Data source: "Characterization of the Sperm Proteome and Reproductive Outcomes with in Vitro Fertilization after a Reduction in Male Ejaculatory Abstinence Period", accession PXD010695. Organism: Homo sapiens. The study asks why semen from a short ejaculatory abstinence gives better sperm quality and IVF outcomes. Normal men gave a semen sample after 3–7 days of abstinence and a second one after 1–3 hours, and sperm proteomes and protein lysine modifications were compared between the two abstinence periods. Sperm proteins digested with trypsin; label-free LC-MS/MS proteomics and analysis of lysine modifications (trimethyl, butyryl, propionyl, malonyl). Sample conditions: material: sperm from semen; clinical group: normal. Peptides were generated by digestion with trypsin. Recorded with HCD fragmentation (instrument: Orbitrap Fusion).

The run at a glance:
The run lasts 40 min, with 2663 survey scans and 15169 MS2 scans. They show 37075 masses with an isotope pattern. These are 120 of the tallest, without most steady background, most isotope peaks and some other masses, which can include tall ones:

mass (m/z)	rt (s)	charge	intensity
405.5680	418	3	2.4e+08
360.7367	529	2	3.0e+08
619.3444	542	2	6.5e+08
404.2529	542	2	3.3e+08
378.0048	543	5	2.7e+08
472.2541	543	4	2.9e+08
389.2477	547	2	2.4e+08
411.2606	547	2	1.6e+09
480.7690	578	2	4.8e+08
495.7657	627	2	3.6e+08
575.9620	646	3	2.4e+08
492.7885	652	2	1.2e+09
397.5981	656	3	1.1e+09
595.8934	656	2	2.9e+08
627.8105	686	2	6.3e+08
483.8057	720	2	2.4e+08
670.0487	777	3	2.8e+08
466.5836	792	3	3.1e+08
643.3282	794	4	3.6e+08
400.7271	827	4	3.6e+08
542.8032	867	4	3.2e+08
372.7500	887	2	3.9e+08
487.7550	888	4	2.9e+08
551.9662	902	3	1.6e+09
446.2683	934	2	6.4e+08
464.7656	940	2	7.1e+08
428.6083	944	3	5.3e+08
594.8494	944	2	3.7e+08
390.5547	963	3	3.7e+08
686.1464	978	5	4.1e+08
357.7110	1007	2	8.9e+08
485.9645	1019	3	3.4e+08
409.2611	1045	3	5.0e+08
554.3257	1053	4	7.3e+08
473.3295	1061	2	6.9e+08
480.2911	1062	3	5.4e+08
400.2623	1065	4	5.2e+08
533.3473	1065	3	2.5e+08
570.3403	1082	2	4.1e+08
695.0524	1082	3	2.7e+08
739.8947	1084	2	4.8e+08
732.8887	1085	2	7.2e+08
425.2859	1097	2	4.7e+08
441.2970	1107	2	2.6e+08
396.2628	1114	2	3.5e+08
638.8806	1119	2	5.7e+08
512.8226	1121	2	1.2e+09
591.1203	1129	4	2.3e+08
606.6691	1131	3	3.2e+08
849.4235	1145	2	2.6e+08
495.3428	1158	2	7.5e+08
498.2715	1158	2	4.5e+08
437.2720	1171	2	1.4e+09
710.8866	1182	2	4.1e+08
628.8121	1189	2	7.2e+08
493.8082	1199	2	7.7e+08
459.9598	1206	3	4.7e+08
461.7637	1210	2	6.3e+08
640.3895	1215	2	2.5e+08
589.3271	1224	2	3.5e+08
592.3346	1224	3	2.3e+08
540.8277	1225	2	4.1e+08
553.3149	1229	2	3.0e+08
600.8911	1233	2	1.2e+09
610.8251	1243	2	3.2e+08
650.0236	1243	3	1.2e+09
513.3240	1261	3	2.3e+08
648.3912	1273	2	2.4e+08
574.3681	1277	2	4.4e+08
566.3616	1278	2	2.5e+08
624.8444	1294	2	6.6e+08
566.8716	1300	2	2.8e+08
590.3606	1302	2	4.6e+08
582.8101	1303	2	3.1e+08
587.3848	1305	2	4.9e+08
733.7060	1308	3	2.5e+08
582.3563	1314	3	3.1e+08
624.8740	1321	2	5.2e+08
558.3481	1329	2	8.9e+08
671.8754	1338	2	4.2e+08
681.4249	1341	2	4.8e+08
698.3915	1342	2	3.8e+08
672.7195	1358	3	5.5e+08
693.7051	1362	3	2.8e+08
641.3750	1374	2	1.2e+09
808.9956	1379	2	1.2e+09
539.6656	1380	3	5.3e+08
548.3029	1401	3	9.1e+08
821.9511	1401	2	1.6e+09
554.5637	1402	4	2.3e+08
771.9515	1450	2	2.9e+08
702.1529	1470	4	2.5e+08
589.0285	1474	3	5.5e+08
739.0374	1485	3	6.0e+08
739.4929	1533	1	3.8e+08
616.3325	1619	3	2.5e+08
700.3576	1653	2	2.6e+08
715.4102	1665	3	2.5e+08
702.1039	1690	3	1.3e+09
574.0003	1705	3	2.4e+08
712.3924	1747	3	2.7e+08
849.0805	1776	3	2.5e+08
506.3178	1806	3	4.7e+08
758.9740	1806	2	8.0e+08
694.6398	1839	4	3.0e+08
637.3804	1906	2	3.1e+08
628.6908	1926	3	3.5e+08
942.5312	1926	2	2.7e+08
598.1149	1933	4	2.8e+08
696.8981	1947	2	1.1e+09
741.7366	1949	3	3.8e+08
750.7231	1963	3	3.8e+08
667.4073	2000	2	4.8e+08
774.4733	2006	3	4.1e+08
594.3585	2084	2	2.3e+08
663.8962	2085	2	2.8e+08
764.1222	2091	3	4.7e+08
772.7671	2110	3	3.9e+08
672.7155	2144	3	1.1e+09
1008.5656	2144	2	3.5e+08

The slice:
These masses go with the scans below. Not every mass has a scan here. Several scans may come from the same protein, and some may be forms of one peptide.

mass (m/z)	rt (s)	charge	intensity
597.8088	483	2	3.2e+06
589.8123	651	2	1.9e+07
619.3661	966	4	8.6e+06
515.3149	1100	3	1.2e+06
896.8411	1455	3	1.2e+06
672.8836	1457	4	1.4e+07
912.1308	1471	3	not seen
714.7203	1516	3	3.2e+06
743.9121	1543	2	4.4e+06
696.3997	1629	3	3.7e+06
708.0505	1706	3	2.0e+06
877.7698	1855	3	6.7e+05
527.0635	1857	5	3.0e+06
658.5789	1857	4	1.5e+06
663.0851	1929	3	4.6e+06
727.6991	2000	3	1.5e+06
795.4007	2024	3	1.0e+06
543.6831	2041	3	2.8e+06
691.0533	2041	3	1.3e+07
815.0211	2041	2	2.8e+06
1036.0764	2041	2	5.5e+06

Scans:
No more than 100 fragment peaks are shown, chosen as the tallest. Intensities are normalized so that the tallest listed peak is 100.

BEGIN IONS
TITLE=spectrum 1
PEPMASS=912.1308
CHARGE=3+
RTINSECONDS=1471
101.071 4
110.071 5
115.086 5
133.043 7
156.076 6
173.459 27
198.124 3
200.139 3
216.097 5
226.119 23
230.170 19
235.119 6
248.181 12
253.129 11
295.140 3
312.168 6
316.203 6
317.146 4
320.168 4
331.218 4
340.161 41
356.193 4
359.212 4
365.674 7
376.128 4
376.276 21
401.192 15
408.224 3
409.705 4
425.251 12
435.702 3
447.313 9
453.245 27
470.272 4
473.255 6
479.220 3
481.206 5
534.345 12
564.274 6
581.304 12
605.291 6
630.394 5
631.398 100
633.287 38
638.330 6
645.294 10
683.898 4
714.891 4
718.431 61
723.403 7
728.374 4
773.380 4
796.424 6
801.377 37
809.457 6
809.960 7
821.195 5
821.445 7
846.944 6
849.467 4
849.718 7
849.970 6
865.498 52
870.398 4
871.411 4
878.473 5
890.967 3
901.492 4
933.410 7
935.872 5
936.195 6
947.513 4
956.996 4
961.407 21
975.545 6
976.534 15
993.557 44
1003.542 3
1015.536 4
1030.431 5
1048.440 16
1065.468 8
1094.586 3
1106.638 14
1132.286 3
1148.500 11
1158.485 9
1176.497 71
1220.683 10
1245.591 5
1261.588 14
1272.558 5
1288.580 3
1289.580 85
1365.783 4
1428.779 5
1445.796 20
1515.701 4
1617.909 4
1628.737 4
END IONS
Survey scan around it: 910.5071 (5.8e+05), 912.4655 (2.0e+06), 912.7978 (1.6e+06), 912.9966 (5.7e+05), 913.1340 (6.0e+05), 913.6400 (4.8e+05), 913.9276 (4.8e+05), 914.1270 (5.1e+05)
Assignment: (tmt)-ENC(cam)PAC(cam)SQLPQNIQFSPSAK(tmt) (99%)
Source protein: NEDD8-activating enzyme E1 catalytic subunit (UBA3, Q8TBC4)
Peak labels: 101.071 is imm Q, 133.043 is imm C(cam), 198.124 is PQ-CO internal, 216.097 is SQ internal, 226.119 is PQ internal, 230.170 is whole tag, 316.203 is y4++, 331.218 is a1+, 340.161 is PQN internal, 356.193 is QNI internal, 359.212 is b1+, 376.128 is C(cam)SQ internal, 376.276 is y1+, 447.313 is y2+, 453.245 is LPQN internal, 473.255 is b2+, 534.345 is y3+, 581.304 is PQNIQ internal, 605.291 is a3+, 631.398 is y4+, 633.287 is b3+, 714.891 is y11-NH3++, 718.431 is y5+, 723.403 is y11++, 728.374 is PQNIQF internal, 773.380 is a5+, 801.377 is b5+, 865.498 is y6+, 933.410 is a6+, 961.407 is b6+, 975.545 is y7-H2O+, 976.534 is y7-NH3+, 993.557 is y7+, 1030.431 is b7-H2O+, 1048.440 is b7+, 1106.638 is y8+, 1148.500 is a8+, 1158.485 is b8-H2O+, 1176.497 is b8+, 1220.683 is y9+, 1261.588 is a9+, 1272.558 is b9-NH3+, 1289.580 is b9+, 1428.779 is y11-NH3+, 1445.796 is y11+, 1628.737 is b12+

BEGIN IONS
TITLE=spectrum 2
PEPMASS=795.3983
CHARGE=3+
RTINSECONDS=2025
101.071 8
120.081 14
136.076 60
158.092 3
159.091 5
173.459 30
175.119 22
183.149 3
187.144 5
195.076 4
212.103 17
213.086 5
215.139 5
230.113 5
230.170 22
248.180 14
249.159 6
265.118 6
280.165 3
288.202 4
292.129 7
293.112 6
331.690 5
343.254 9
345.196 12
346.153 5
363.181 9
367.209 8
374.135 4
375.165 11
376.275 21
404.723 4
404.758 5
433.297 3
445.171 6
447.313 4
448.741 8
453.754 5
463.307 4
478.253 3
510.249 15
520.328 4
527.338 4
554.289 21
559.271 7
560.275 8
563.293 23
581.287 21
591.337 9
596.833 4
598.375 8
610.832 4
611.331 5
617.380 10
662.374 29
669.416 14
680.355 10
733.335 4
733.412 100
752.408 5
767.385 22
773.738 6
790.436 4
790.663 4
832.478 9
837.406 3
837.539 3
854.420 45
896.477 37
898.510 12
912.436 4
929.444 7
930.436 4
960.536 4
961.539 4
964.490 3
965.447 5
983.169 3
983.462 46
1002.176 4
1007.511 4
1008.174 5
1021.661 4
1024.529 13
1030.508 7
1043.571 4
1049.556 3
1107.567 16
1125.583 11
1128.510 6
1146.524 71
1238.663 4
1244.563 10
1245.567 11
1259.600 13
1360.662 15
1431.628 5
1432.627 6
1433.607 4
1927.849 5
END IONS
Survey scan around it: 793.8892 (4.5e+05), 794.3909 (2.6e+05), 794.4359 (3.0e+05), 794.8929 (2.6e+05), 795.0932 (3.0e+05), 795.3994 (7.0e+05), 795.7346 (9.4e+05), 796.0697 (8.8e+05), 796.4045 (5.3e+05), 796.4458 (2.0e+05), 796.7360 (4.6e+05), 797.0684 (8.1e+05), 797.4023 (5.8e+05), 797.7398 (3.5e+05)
Assignment: (tmt)-M(ox)TIAAYQTLYESSVAFGMR (99%)
Source protein: Axonemal dynein light intermediate polypeptide 1 (DNALI1, O14645)
Peak labels: 101.071 is imm Q, 120.081 is imm F, 136.076 is imm Y, 158.092 is y1-NH3+, 175.119 is y1+, 187.144 is TI-CO internal, 212.103 is QT-H2O internal, 215.139 is TI internal, 230.113 is QT internal, 230.170 is whole tag, 265.118 is YE-CO internal, 292.129 is YQ internal, 293.112 is YE internal, 346.153 is y3-NH3+, 363.181 is y3+, 478.253 is b2+, 510.249 is y4+, 527.338 is b3-CH4SO+, 581.287 is y5+, 591.337 is b3+, 598.375 is b4-CH4SO+, 662.374 is b4+, 669.416 is b5-CH4SO+, 680.355 is y6+, 733.412 is b5+, 767.385 is y7+, 832.478 is b6-CH4SO+, 854.420 is y8+, 896.477 is b6+, 960.536 is b7-CH4SO+, 961.539 is b7-CH4SO+ isotope, 965.447 is y9-H2O+, 983.462 is y9+, 1007.511 is b7-NH3+, 1024.529 is b7+, 1107.567 is b8-H2O+, 1125.583 is b8+, 1128.510 is y10-H2O+, 1146.524 is y10+, 1238.663 is b9+, 1259.600 is y11+, 1360.662 is y12+

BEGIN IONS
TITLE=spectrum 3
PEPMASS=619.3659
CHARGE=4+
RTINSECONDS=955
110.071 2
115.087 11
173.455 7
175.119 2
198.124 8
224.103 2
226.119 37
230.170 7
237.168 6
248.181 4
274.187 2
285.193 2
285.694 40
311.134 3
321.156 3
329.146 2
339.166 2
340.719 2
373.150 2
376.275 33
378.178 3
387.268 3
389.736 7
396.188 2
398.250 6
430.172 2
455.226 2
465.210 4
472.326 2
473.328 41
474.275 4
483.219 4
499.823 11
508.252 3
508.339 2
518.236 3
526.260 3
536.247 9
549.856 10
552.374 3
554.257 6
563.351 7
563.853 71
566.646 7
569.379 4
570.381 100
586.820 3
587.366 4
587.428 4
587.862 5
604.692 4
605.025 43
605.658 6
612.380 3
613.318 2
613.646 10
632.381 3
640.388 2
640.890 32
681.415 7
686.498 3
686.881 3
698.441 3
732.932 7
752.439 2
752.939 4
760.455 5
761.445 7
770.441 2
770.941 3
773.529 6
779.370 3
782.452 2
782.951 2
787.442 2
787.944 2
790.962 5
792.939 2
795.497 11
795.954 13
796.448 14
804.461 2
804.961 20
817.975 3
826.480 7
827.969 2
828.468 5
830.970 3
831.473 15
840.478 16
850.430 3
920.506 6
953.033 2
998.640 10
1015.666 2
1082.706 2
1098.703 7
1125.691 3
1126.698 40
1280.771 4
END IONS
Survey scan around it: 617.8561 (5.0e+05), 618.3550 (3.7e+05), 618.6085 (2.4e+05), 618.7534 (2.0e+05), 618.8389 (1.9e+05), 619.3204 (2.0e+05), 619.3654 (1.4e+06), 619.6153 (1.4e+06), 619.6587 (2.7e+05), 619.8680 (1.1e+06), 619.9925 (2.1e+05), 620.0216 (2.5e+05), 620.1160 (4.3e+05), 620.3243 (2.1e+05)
Assignment: (tmt)-K(tmt)VSPQQPGPSGSAPQPPK(tmt) (99%)
Source protein: Axonemal dynein light intermediate polypeptide 1 (DNALI1, O14645)
Peak labels: 198.124 is PQ-CO internal, 226.119 is PQ internal, 230.170 is whole tag, 237.168 is y2++, 285.694 is y3++, 329.146 is PSGS internal, 339.166 is PGPS internal, 376.275 is y1+, 387.268 is b3++, 389.736 is y5-NH3++, 396.188 is PGPSG internal, 398.250 is y5++, 473.328 is y2+, 483.219 is PGPSGS internal, 499.823 is b5++, 508.252 is PQQPG internal, 552.374 is y3-H2O+, 563.853 is b6++, 570.381 is y3+, 587.428 is b1+, 612.380 is b7++, 632.381 is b8-NH3++, 640.890 is b8++, 681.415 is y4-NH3+, 686.498 is b2+, 698.441 is y4+, 732.932 is b10++, 752.439 is b11-H2O++, 761.445 is b11++, 773.529 is b3+, 795.497 is y5+, 795.954 is b12-H2O++, 796.448 is b12-NH3++, 804.961 is b12++, 831.473 is b13-H2O++, 840.478 is b13++, 953.033 is b15++, 998.640 is b5+, 1098.703 is a6+, 1126.698 is b6+, 1280.771 is b8+

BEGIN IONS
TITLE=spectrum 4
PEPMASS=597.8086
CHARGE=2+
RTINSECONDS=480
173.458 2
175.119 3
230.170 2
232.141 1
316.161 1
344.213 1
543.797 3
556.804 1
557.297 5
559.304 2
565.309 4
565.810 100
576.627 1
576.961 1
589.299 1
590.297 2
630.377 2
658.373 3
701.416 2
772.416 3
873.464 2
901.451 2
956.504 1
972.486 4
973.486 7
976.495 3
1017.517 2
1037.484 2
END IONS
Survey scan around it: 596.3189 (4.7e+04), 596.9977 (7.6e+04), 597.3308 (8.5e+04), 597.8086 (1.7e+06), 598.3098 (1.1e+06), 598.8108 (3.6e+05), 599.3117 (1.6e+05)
Assignment: (tmt)-NNTVNTM(ox)R (90%)
Source protein: Glycogen phosphorylase, brain form (PYGB, P11216) (or a close relative)
Peak labels: 175.119 is y1+, 230.170 is whole tag, 344.213 is b1+, 559.304 is b3+, 565.810 is precursor-CH4SO++, 589.299 is precursor-NH3++, 630.377 is a4+, 658.373 is b4+, 772.416 is b5+, 873.464 is b6+, 956.504 is b7-CH4SO+

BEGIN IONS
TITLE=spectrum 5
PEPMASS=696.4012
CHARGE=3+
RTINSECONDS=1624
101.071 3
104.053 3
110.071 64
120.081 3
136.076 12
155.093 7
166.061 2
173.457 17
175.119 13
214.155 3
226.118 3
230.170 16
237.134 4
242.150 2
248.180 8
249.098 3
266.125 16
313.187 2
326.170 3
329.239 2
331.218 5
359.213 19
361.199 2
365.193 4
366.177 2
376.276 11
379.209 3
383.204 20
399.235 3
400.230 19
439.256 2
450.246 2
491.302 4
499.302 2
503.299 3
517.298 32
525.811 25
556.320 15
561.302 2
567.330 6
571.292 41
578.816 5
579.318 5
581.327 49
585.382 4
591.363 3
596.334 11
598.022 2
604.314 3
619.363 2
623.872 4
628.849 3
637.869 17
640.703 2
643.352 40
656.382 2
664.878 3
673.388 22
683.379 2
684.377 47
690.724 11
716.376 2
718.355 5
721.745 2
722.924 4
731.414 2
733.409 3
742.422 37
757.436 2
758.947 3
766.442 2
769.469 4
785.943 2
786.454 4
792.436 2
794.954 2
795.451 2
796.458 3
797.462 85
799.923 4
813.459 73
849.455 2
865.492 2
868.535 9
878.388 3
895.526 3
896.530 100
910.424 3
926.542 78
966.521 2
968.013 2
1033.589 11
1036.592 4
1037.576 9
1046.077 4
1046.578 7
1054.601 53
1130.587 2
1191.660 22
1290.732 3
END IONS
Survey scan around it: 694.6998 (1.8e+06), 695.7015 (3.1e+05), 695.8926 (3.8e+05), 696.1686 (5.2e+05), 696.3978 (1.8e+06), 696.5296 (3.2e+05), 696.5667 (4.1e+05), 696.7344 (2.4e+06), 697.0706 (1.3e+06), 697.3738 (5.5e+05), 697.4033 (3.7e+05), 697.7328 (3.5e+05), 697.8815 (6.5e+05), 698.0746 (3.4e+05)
Assignment: (tmt)-EPDILVHQLAVSGVPQR (99%)
Source protein: Transketolase-like protein 2 (TKTL2, Q9H0I9)
Peak labels: 101.071 is imm Q, 110.071 is imm H, 175.119 is y1+, 214.155 is QL-CO internal, 226.118 is PQ internal, 230.170 is whole tag, 237.134 is VH internal, 242.150 is QL internal, 266.125 is HQ internal, 313.187 is QLA internal, 326.170 is PDI internal, 331.218 is a1+, 359.213 is b1+, 365.193 is VHQ internal, 379.209 is HQL internal, 383.204 is y3-NH3+, 400.230 is y3+, 439.256 is PDIL internal, 450.246 is HQLA internal, 499.302 is y4+, 517.298 is b7++, 556.320 is y5+, 571.292 is b3+, 581.327 is b8++, 596.334 is y11++, 637.869 is b9++, 643.352 is y6+, 656.382 is a4+, 664.878 is b10-NH3++, 673.388 is b10++, 684.377 is b4+, 690.724 is precursor-NH3+++, 722.924 is b11++, 742.422 is y7+, 757.436 is b12-H2O++, 758.947 is y14++, 766.442 is b12++, 769.469 is a5+, 785.943 is b13-H2O++, 794.954 is b13++, 795.451 is y8-H2O+, 797.462 is b5+, 813.459 is y8+, 868.535 is a6+, 896.530 is b6+, 926.542 is y9+, 1033.589 is b7+, 1036.592 is y10-H2O+, 1037.576 is y10-NH3+, 1054.601 is y10+, 1191.660 is y11+, 1290.732 is y12+

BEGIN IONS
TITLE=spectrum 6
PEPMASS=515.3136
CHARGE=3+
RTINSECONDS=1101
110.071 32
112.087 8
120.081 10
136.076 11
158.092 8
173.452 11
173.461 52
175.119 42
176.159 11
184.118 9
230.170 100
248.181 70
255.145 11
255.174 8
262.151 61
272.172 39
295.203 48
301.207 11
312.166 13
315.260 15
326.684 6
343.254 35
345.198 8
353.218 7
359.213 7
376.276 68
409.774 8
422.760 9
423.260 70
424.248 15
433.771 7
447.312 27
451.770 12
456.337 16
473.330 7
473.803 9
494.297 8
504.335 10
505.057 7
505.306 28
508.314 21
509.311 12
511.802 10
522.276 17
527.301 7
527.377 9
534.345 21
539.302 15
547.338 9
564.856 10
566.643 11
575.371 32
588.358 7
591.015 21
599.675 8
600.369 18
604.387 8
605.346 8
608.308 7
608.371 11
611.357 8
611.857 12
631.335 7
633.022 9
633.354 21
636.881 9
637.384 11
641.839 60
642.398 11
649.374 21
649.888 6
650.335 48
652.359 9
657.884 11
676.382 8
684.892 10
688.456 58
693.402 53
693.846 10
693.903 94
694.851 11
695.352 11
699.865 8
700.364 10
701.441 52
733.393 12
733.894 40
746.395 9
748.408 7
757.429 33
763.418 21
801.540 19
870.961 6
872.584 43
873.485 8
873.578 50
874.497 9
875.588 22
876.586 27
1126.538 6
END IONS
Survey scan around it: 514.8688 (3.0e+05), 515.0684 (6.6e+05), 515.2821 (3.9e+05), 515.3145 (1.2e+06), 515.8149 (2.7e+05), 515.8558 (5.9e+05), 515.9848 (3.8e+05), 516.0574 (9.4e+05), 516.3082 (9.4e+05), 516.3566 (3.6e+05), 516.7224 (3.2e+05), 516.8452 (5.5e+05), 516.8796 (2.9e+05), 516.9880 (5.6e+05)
Assignment: (tmt)-DK(tmt)AELISGPR (90%)
Source protein: Vitamin K-dependent gamma-carboxylase (GGCX, P38435)
Peak labels: 112.087 is imm R-NH3, 158.092 is y1-NH3+, 175.119 is y1+, 230.170 is whole tag, 255.145 is y2-NH3+, 272.172 is y2+, 312.166 is y3-NH3+, 345.198 is b1+, 451.770 is b4++, 508.314 is b5++, 509.311 is precursor-H2O+++, 564.856 is b6++, 600.369 is y9++, 608.371 is b7++, 636.881 is b8++, 637.384 is b8++ isotope, 642.398 is y6+

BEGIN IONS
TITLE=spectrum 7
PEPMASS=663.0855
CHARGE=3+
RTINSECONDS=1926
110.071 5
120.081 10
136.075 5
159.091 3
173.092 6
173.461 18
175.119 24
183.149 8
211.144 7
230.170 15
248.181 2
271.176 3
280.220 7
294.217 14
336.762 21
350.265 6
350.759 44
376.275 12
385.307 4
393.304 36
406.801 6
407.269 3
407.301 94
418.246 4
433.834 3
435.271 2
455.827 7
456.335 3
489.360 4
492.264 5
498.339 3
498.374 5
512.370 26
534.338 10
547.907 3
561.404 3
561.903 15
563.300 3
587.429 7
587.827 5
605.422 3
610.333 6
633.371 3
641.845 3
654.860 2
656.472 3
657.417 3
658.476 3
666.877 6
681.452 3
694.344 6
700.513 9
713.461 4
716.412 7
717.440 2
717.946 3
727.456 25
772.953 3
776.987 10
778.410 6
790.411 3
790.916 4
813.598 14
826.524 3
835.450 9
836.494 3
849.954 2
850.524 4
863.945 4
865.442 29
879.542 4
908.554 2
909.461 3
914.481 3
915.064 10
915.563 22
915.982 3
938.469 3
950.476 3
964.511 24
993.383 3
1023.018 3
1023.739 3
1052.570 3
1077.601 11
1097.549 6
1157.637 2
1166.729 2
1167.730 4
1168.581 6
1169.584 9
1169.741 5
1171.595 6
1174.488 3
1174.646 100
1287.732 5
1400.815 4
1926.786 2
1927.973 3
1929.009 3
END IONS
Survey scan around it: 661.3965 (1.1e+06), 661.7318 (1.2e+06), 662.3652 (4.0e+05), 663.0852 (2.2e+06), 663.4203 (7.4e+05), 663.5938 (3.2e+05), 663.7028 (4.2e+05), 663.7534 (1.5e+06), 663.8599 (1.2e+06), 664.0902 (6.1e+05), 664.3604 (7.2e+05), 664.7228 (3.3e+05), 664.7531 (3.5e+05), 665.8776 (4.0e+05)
Assignment: (tmt)-K(tmt)LLPLVSDEVFIR (99%)
Source protein: Glycogen phosphorylase, brain form (PYGB, P11216)
Peak labels: 120.081 is imm F, 175.119 is y1+, 183.149 is LP-CO internal, 211.144 is LP internal, 230.170 is whole tag, 271.176 is y2-NH3+, 294.217 is b1++, 350.759 is b2++, 407.301 is b3++, 418.246 is y3-NH3+, 435.271 is y3+, 455.827 is b4++, 512.370 is b5++, 534.338 is y4+, 561.903 is b6++, 587.429 is b1+, 587.827 is y10++, 605.422 is b7++, 700.513 is b2+, 727.456 is b9++, 776.987 is b10++, 778.410 is y6+, 813.598 is b3+, 850.524 is b11++, 865.442 is y7+, 964.511 is y8+, 1023.739 is b5+, 1077.601 is y9+, 1174.646 is y10+, 1287.732 is y11+, 1400.815 is y12+
Probably co-isolated: (tmt)-FDAMPFTLR, 2+, precursor 663.86. Ions: 492.264 is b2+, 563.300 is b3+, 633.371 is y5+, 694.344 is b4+, 835.450 is y7+, 938.469 is b6+, 950.476 is y8+

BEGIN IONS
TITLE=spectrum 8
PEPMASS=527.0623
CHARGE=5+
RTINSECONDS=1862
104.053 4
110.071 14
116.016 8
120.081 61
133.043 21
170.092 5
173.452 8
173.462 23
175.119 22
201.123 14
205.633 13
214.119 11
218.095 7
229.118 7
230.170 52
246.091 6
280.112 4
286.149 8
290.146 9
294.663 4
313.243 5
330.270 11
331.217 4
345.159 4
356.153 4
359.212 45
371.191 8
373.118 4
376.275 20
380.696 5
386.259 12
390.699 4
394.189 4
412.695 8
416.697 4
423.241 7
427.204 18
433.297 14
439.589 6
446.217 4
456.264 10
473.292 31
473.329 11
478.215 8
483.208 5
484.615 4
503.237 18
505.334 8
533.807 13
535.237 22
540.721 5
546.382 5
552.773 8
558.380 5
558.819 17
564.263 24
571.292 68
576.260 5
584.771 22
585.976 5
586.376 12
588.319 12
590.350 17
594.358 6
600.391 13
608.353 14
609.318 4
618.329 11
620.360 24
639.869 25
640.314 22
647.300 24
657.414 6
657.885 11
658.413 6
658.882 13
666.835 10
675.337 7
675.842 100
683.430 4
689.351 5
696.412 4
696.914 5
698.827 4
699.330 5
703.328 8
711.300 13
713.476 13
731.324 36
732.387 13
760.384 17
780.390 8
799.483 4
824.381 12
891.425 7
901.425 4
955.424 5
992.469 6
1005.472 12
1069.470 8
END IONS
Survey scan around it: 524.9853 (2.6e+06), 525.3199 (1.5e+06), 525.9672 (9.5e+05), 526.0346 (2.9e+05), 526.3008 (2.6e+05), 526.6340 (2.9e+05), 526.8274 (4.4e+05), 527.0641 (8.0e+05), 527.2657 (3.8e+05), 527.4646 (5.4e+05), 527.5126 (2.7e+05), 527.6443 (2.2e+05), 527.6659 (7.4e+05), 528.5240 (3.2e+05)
Assignment: (tmt)-EPDC(cam)FK(tmt)DIVNMLM(ox)HHDR (99%)
Source protein: Glycogen phosphorylase, brain form (PYGB, P11216)
Peak labels: 104.053 is imm M, 110.071 is imm H, 120.081 is imm F, 133.043 is imm C(cam), 175.119 is y1+, 201.123 is DI-CO internal, 214.119 is VN internal, 218.095 is NM-CO internal, 229.118 is DI internal, 230.170 is whole tag, 246.091 is NM internal, 290.146 is y2+, 331.217 is a1+, 345.159 is VNM internal, 356.153 is y5++, 359.212 is b1+, 373.118 is PDC(cam) internal, 380.696 is y6-CH4SO++, 412.695 is y6++, 427.204 is y3+, 446.217 is y7-CH4SO++, 456.264 is b2+, 473.292 is K(tmt)D internal, 478.215 is y7++, 503.237 is y8-CH4SO++, 505.334 is FK(tmt) internal, 535.237 is y8++, 552.773 is y9-CH4SO++, 564.263 is y4+, 571.292 is b3+, 576.260 is y9-NH3++, 584.771 is y9++, 586.376 is K(tmt)DI internal, 609.318 is b6-H2O++, 618.329 is b6++, 620.360 is FK(tmt)D internal, 647.300 is y5-CH4SO+, 666.835 is b7-H2O++, 675.842 is b7++, 698.827 is y11++, 699.330 is y11++ isotope, 703.328 is a4+, 711.300 is y5+, 731.324 is b4+, 732.387 is b8++, 760.384 is y6-CH4SO+, 780.390 is DC(cam)FK(tmt) internal, 824.381 is y6+, 891.425 is y7-CH4SO+, 955.424 is y7+, 992.469 is PDC(cam)FK(tmt)D internal, 1005.472 is y8-CH4SO+, 1069.470 is y8+

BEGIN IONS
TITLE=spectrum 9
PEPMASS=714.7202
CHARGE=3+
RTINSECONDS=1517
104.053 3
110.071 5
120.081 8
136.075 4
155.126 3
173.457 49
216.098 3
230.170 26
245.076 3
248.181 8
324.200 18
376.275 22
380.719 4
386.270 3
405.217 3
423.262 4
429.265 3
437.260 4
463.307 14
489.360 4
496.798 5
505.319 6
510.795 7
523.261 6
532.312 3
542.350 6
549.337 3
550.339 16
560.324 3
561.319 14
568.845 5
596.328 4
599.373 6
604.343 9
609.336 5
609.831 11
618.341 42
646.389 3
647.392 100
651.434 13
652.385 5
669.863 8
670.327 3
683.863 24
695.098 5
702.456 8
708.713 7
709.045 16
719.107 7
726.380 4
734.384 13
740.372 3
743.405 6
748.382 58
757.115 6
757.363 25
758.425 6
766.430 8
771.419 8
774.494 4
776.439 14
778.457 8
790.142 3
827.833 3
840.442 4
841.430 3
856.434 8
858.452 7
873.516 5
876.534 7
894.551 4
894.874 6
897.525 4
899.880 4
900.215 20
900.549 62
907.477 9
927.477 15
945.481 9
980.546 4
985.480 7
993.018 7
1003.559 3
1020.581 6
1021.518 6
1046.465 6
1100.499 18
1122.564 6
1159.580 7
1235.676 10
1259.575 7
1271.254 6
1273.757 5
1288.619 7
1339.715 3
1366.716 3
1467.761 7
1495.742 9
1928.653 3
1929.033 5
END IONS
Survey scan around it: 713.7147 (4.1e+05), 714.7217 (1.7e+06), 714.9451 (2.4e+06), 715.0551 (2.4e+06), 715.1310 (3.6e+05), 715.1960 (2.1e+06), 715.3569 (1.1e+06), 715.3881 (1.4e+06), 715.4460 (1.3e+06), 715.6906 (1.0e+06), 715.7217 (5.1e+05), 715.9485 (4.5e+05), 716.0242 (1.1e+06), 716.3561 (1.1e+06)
Assignment: (tmt)-RYPNLFTNMEPSSK(tmt) (99%)
Source protein: Lamin tail domain-containing protein 2 (LMNTD2, Q8IXW0)
Peak labels: 104.053 is imm M, 120.081 is imm F, 136.075 is imm Y, 216.098 is TN internal, 230.170 is whole tag, 324.200 is y4++, 376.275 is y1+, 380.719 is b4++, 386.270 is b1+, 437.260 is b5++, 463.307 is y2+, 510.795 is b6++, 532.312 is b2-NH3+, 549.337 is b2+, 550.339 is y3+, 561.319 is b7++, 609.336 is b8-H2O++, 609.831 is b8-NH3++, 618.341 is b8++, 646.389 is b3+, 647.392 is y4+, 683.863 is b9++, 708.713 is precursor-H2O+++, 709.045 is precursor-NH3+++, 740.372 is y11-NH3++, 743.405 is b4-NH3+, 748.382 is b10++, 758.425 is y5-H2O+, 776.439 is y5+, 873.516 is b5+, 907.477 is y6+, 1003.559 is b6-NH3+, 1020.581 is b6+, 1021.518 is y7+, 1122.564 is y8+, 1235.676 is b8+, 1366.716 is b9+, 1467.761 is a10+, 1495.742 is b10+

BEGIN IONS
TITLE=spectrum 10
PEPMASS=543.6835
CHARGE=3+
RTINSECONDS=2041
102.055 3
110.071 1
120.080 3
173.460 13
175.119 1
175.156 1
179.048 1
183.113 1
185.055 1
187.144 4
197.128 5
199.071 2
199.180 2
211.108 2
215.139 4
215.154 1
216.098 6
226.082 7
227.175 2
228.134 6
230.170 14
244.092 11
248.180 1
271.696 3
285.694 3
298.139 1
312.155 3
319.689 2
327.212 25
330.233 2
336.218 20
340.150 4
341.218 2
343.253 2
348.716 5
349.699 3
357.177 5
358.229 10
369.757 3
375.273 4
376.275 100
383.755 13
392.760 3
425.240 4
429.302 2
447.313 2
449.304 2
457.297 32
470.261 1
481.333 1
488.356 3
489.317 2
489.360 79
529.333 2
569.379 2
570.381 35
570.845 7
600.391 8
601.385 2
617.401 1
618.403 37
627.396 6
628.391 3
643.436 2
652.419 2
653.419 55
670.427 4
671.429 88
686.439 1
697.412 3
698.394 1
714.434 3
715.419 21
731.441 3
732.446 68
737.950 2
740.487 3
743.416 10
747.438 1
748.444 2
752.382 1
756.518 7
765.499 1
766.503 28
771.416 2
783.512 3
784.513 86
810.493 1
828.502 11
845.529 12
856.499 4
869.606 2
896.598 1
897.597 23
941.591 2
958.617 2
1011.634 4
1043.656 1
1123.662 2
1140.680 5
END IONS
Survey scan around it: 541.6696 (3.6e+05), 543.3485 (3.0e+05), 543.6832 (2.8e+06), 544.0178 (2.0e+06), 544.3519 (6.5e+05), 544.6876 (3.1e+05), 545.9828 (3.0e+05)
Assignment: (tmt)-QVITLLNELK(tmt) (99%)
Source protein: 3-ketoacyl-CoA thiolase, peroxisomal (ACAA1, P09110)
Peak labels: 102.055 is imm E, 187.144 is IT-CO internal, 197.128 is IT-H2O internal, 199.180 is LL-CO internal, 215.139 is IT internal, 216.098 is NE-CO internal, 226.082 is NE-H2O internal, 227.175 is LL internal, 228.134 is LN internal, 230.170 is whole tag, 244.092 is NE internal, 330.233 is a1+, 341.218 is LLN internal, 357.177 is LNE internal, 358.229 is b1+, 376.275 is y1+, 429.302 is a2+, 457.297 is b2+, 470.261 is LLNE internal, 489.360 is y2+, 570.381 is b3+, 600.391 is y3-H2O+, 618.403 is y3+, 643.436 is a4+, 653.419 is b4-H2O+, 671.429 is b4+, 714.434 is y4-H2O+, 715.419 is y4-NH3+, 732.446 is y4+, 756.518 is a5+, 766.503 is b5-H2O+, 784.513 is b5+, 828.502 is y5-NH3+, 845.529 is y5+, 869.606 is a6+, 897.597 is b6+, 941.591 is y6-NH3+, 958.617 is y6+, 1011.634 is b7+, 1123.662 is b8-NH3+, 1140.680 is b8+

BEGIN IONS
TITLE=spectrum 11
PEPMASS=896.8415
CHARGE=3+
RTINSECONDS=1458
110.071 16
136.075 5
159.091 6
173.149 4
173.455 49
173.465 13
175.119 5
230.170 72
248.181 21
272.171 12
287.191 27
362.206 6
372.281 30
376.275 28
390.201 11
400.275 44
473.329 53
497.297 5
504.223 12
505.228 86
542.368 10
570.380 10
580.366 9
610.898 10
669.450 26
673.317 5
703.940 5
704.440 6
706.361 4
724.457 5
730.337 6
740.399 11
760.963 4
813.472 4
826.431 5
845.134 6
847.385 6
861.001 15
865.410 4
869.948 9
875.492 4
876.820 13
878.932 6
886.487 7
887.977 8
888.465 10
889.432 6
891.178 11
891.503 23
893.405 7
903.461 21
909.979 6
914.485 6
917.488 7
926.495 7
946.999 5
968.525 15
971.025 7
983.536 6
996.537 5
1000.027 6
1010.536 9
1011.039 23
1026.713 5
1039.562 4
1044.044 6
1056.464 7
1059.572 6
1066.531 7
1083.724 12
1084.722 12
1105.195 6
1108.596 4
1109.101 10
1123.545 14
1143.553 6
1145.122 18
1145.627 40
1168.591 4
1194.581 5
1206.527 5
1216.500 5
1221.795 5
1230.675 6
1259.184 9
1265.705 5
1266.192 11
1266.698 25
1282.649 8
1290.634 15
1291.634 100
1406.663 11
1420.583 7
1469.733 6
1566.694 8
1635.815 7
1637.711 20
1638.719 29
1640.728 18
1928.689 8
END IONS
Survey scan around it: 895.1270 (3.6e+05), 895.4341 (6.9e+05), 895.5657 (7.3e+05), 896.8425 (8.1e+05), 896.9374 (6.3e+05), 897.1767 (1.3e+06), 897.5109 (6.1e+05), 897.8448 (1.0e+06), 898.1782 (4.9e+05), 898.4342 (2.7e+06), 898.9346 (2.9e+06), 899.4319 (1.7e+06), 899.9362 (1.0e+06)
Assignment: (tmt)-GIPNIEDAENWHGK(tmt)PVPK(tmt) (99%)
Source protein: Transketolase-like protein 2 (TKTL2, Q9H0I9)
Peak labels: 110.071 is imm H, 159.091 is imm W, 230.170 is whole tag, 287.191 is b1+, 372.281 is a2+, 376.275 is y1+, 400.275 is b2+, 473.329 is y2+, 542.368 is y6++, 610.898 is y7++, 669.450 is y4+, 703.940 is y8++, 704.440 is y8++ isotope, 724.457 is b5+, 760.963 is y9++, 861.001 is y11++, 968.525 is b7+, 1010.536 is b14++, 1026.713 is y5+, 1039.562 is b8+, 1083.724 is y6+, 1084.722 is y6+ isotope, 1108.596 is b16++, 1109.101 is b16++ isotope, 1145.122 is y16++, 1145.627 is y16++ isotope, 1282.649 is b10+

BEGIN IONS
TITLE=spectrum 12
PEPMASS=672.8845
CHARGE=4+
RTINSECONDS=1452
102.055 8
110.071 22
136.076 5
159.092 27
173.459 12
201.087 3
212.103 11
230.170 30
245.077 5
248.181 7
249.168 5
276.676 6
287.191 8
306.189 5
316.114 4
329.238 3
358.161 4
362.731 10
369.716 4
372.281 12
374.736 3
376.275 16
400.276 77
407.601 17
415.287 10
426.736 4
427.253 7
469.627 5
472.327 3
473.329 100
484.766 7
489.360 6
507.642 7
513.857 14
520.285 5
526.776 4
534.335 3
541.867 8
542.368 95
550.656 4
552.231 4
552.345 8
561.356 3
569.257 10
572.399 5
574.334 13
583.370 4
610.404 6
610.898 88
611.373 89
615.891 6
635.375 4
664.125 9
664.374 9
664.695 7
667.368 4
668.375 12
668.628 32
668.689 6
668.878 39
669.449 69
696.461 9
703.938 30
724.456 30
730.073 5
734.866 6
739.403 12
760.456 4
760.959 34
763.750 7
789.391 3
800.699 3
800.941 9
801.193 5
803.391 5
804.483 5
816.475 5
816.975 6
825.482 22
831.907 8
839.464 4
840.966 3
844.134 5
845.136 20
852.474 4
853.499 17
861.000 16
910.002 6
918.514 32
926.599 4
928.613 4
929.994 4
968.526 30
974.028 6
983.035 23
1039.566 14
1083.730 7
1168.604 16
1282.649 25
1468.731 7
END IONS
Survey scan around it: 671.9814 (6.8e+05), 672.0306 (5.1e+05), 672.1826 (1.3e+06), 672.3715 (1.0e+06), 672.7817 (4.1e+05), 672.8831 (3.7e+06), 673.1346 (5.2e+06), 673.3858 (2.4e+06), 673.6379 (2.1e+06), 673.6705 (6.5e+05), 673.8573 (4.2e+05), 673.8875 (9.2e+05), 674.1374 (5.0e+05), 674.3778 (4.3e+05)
The same neutral mass as scan 11, in a different charge state and at about the same time. Shared peaks include scan 11's y2+, y4+, y6+, y6++, y7++, y8++, y9++ and y11++.
Assignment: (tmt)-GIPNIEDAENWHGK(tmt)PVPK(tmt) (99%)
Source protein: Transketolase-like protein 2 (TKTL2, Q9H0I9)
Peak labels: 102.055 is imm E, 110.071 is imm H, 159.092 is imm W, 201.087 is AE internal, 212.103 is PN internal, 230.170 is whole tag, 245.077 is ED internal, 287.191 is b1+, 316.114 is EDA internal, 358.161 is IED internal, 372.281 is a2+, 376.275 is y1+, 400.276 is b2+, 407.601 is y7+++, 415.287 is GK(tmt) internal, 469.627 is y8+++, 473.329 is y2+, 507.642 is y9+++, 513.857 is y5++, 542.368 is y6++, 550.656 is y10+++, 552.345 is HGK(tmt) internal, 569.257 is PNIED internal, 572.399 is y3+, 574.334 is y11+++, 610.898 is y7++, 611.373 is b4+, 668.375 is precursor-H2O++++, 668.628 is precursor-NH3++++, 668.878 is precursor-NH3++++ isotope, 669.449 is y4+, 696.461 is a5+, 703.938 is y8++, 724.456 is b5+, 739.403 is b16+++, 760.959 is y9++, 763.750 is y16+++, 803.391 is b12++, 816.475 is y10-H2O++, 816.975 is y10-NH3++, 825.482 is y10++, 831.907 is b13++, 853.499 is b6+, 861.000 is y11++, 910.002 is y12-NH3++, 918.514 is y12++, 968.526 is b7+, 974.028 is y13-H2O++, 983.035 is y13++, 1039.566 is b8+, 1083.730 is y6+, 1168.604 is b9+, 1282.649 is b10+, 1468.731 is b11+

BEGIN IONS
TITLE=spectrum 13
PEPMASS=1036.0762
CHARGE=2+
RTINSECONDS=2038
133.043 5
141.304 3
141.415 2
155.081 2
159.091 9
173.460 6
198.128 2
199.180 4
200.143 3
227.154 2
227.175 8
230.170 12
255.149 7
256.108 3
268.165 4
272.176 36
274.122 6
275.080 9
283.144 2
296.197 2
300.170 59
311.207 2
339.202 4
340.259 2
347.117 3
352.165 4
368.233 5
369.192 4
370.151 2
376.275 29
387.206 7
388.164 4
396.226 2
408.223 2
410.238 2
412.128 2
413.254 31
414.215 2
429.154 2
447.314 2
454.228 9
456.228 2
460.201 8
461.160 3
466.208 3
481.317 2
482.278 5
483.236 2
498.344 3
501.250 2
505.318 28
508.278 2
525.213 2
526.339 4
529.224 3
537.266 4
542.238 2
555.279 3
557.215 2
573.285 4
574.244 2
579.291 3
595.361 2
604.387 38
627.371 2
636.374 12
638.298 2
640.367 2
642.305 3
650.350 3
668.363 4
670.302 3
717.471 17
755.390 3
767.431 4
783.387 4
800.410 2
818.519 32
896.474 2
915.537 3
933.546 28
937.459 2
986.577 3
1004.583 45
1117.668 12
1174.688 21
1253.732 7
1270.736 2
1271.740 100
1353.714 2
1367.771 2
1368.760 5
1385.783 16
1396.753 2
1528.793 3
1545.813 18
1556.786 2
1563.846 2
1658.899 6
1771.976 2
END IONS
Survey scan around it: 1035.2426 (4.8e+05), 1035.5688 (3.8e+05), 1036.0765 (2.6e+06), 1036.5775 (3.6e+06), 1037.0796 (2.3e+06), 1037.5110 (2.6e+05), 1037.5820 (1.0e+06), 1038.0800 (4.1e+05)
Assignment: WLLLC(cam)NPGLADTIVEK(tmt) (99%)
Source protein: Glycogen phosphorylase, brain form (PYGB, P11216)
Peak labels: 133.043 is imm C(cam), 155.081 is PG internal, 159.091 is imm W, 199.180 is LL-CO internal, 227.175 is LL internal, 230.170 is whole tag, 268.165 is PGL internal, 272.176 is a2+, 274.122 is LC(cam) internal, 275.080 is C(cam)N internal, 300.170 is b2+, 339.202 is PGLA internal, 340.259 is LLL internal, 376.275 is y1+, 387.206 is LLC(cam) internal, 388.164 is LC(cam)N internal, 413.254 is b3+, 429.154 is C(cam)NPG internal, 454.228 is PGLAD internal, 498.344 is a4+, 501.250 is LLC(cam)N internal, 505.318 is y2+, 526.339 is b4+, 555.279 is PGLADT internal, 604.387 is y3+, 627.371 is y10-H2O++, 636.374 is y10++, 668.363 is b5-H2O+, 717.471 is y4+, 783.387 is b6-NH3+, 800.410 is b6+, 818.519 is y5+, 915.537 is y6-H2O+, 933.546 is y6+, 937.459 is b8-NH3+, 986.577 is y7-H2O+, 1004.583 is y7+, 1117.668 is y8+, 1174.688 is y9+, 1253.732 is y10-H2O+, 1271.740 is y10+, 1367.771 is y11-H2O+, 1368.760 is y11-NH3+, 1385.783 is y11+, 1528.793 is y12-NH3+, 1545.813 is y12+, 1658.899 is y13+, 1771.976 is y14+

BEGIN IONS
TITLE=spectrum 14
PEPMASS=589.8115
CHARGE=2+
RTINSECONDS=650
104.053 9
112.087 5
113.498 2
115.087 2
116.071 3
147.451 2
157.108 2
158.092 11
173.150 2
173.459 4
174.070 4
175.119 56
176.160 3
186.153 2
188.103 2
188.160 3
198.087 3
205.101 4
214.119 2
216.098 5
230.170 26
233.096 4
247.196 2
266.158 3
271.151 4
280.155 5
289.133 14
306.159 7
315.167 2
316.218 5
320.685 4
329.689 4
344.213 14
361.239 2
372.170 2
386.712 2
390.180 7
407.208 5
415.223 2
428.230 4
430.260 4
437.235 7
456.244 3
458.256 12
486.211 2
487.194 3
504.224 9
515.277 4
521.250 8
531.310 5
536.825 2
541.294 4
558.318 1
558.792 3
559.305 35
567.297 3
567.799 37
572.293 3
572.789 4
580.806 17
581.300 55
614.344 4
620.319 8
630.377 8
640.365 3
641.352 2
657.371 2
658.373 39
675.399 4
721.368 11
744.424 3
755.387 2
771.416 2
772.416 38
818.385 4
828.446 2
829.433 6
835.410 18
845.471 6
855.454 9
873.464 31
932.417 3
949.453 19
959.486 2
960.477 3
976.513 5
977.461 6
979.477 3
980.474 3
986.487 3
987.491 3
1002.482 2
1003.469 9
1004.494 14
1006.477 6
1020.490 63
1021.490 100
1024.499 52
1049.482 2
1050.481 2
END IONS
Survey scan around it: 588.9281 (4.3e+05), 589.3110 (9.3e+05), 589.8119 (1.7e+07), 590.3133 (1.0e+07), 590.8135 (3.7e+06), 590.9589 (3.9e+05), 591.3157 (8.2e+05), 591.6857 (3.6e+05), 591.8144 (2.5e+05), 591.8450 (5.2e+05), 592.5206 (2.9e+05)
Against scan 4, the neutral mass is about 15.99 Da lighter. Shared peaks include scan 4's b1+, b3+, b4+, b5+, b6+ and y1+.
Assignment: (tmt)-NNTVNTMR (99%)
Source protein: Glycogen phosphorylase, brain form (PYGB, P11216) (or a close relative)
Peak labels: 104.053 is imm M, 112.087 is imm R-NH3, 157.108 is y1-H2O+, 158.092 is y1-NH3+, 175.119 is y1+, 188.103 is NT-CO internal, 198.087 is NT-H2O internal, 205.101 is TM-CO internal, 214.119 is VN internal, 216.098 is NT internal, 230.170 is whole tag, 233.096 is TM internal, 289.133 is y2-NH3+, 306.159 is y2+, 315.167 is NTV internal, 316.218 is a1+, 344.213 is b1+, 390.180 is y3-NH3+, 407.208 is y3+, 430.260 is a2+, 458.256 is b2+, 504.224 is y4-NH3+, 521.250 is y4+, 531.310 is a3+, 541.294 is b3-H2O+, 559.305 is b3+, 580.806 is precursor-H2O++, 581.300 is precursor-NH3++, 620.319 is y5+, 630.377 is a4+, 640.365 is b4-H2O+, 641.352 is b4-NH3+, 658.373 is b4+, 721.368 is y6+, 744.424 is a5+, 755.387 is b5-NH3+, 772.416 is b5+, 818.385 is y7-NH3+, 835.410 is y7+, 845.471 is a6+, 855.454 is b6-H2O+, 873.464 is b6+, 986.487 is b7-H2O+, 987.491 is b7-H2O+ isotope

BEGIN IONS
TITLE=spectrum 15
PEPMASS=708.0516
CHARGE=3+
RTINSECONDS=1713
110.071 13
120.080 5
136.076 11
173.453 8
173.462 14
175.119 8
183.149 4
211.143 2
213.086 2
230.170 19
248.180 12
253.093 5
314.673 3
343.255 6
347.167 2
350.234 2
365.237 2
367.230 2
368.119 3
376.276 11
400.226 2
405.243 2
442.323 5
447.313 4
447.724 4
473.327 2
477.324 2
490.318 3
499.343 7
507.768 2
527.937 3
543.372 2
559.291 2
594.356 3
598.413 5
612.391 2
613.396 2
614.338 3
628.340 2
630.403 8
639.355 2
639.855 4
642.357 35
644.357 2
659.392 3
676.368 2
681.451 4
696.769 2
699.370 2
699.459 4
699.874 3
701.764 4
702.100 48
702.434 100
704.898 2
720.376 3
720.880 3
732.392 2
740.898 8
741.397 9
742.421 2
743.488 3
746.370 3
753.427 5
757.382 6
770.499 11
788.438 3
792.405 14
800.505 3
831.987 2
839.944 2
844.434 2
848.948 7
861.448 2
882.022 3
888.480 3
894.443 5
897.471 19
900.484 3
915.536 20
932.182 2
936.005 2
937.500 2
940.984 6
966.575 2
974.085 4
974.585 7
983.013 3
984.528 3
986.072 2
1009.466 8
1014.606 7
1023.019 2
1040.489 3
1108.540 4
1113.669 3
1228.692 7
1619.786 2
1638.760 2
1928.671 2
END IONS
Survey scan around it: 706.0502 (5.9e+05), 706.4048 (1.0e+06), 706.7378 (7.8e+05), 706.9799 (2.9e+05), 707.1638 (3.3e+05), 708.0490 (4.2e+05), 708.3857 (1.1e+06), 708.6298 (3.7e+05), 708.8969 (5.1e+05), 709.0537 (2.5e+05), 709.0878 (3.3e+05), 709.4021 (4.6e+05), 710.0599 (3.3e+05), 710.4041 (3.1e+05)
Assignment: (tmt)-LVTSIGDVVN(deam)HDPVVGDR (99%)
Source protein: Glycogen phosphorylase, brain form (PYGB, P11216)
Peak labels: 110.071 is imm H, 175.119 is y1+, 230.170 is whole tag, 343.255 is b1+, 347.167 is y3+, 368.119 is N(deam)HD internal, 442.323 is b2+, 447.724 is y8++, 543.372 is b3+, 612.391 is b4-H2O+, 630.403 is b4+, 642.357 is y6+, 732.392 is b12-NH3++, 740.898 is b12++, 741.397 is b12++ isotope, 743.488 is b5+, 757.382 is y7+, 800.505 is b6+, 888.480 is b15++, 894.443 is y8+, 915.536 is b7+, 1009.466 is y9+, 1014.606 is b8+, 1108.540 is y10+, 1113.669 is b9+, 1228.692 is b10+

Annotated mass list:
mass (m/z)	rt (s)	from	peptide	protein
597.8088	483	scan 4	(tmt)-NNTVNTM(ox)R	PYGB (or a close relative)
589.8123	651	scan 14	(tmt)-NNTVNTMR	PYGB (or a close relative)
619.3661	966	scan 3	(tmt)-K(tmt)VSPQQPGPSGSAPQPPK(tmt)	DNALI1
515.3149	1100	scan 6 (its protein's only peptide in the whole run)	(tmt)-DK(tmt)AELISGPR	GGCX (rests on one peptide)
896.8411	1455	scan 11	(tmt)-GIPNIEDAENWHGK(tmt)PVPK(tmt)	TKTL2
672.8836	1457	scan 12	(tmt)-GIPNIEDAENWHGK(tmt)PVPK(tmt)	TKTL2
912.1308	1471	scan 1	(tmt)-ENC(cam)PAC(cam)SQLPQNIQFSPSAK(tmt)	UBA3
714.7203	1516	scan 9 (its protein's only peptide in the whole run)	(tmt)-RYPNLFTNMEPSSK(tmt)	LMNTD2 (rests on one peptide)
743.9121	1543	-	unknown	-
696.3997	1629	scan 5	(tmt)-EPDILVHQLAVSGVPQR	TKTL2
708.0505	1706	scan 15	(tmt)-LVTSIGDVVN(deam)HDPVVGDR	PYGB
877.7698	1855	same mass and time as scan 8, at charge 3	(tmt)-EPDC(cam)FK(tmt)DIVNMLM(ox)HHDR	PYGB
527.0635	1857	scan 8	(tmt)-EPDC(cam)FK(tmt)DIVNMLM(ox)HHDR	PYGB
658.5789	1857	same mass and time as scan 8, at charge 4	(tmt)-EPDC(cam)FK(tmt)DIVNMLM(ox)HHDR	PYGB
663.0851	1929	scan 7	(tmt)-K(tmt)LLPLVSDEVFIR	PYGB
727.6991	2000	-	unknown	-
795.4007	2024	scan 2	(tmt)-M(ox)TIAAYQTLYESSVAFGMR	DNALI1
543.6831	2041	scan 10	(tmt)-QVITLLNELK(tmt)	ACAA1
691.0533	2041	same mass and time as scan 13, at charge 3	WLLLC(cam)NPGLADTIVEK(tmt)	PYGB
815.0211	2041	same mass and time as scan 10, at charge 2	(tmt)-QVITLLNELK(tmt)	ACAA1
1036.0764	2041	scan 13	WLLLC(cam)NPGLADTIVEK(tmt)	PYGB

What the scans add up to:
- Scans 2 and 3: 2 peptides of Axonemal dynein light intermediate polypeptide 1 (DNALI1, O14645). These scans cover residues 32-49 and 159-177 of its 258 residues.
- Scans 4, 7, 8, 13, 14 and 15: 5 peptides of Glycogen phosphorylase, brain form (PYGB, P11216). These scans cover residues 236-243, 492-507, 521-533, 623-640 and 755-771 of its 843 residues. 1 of the peptides could also come from a close relative.
- Scans 5, 11 and 12: 2 peptides of Transketolase-like protein 2 (TKTL2, Q9H0I9). These scans cover residues 251-268 and 583-599 of its 626 residues.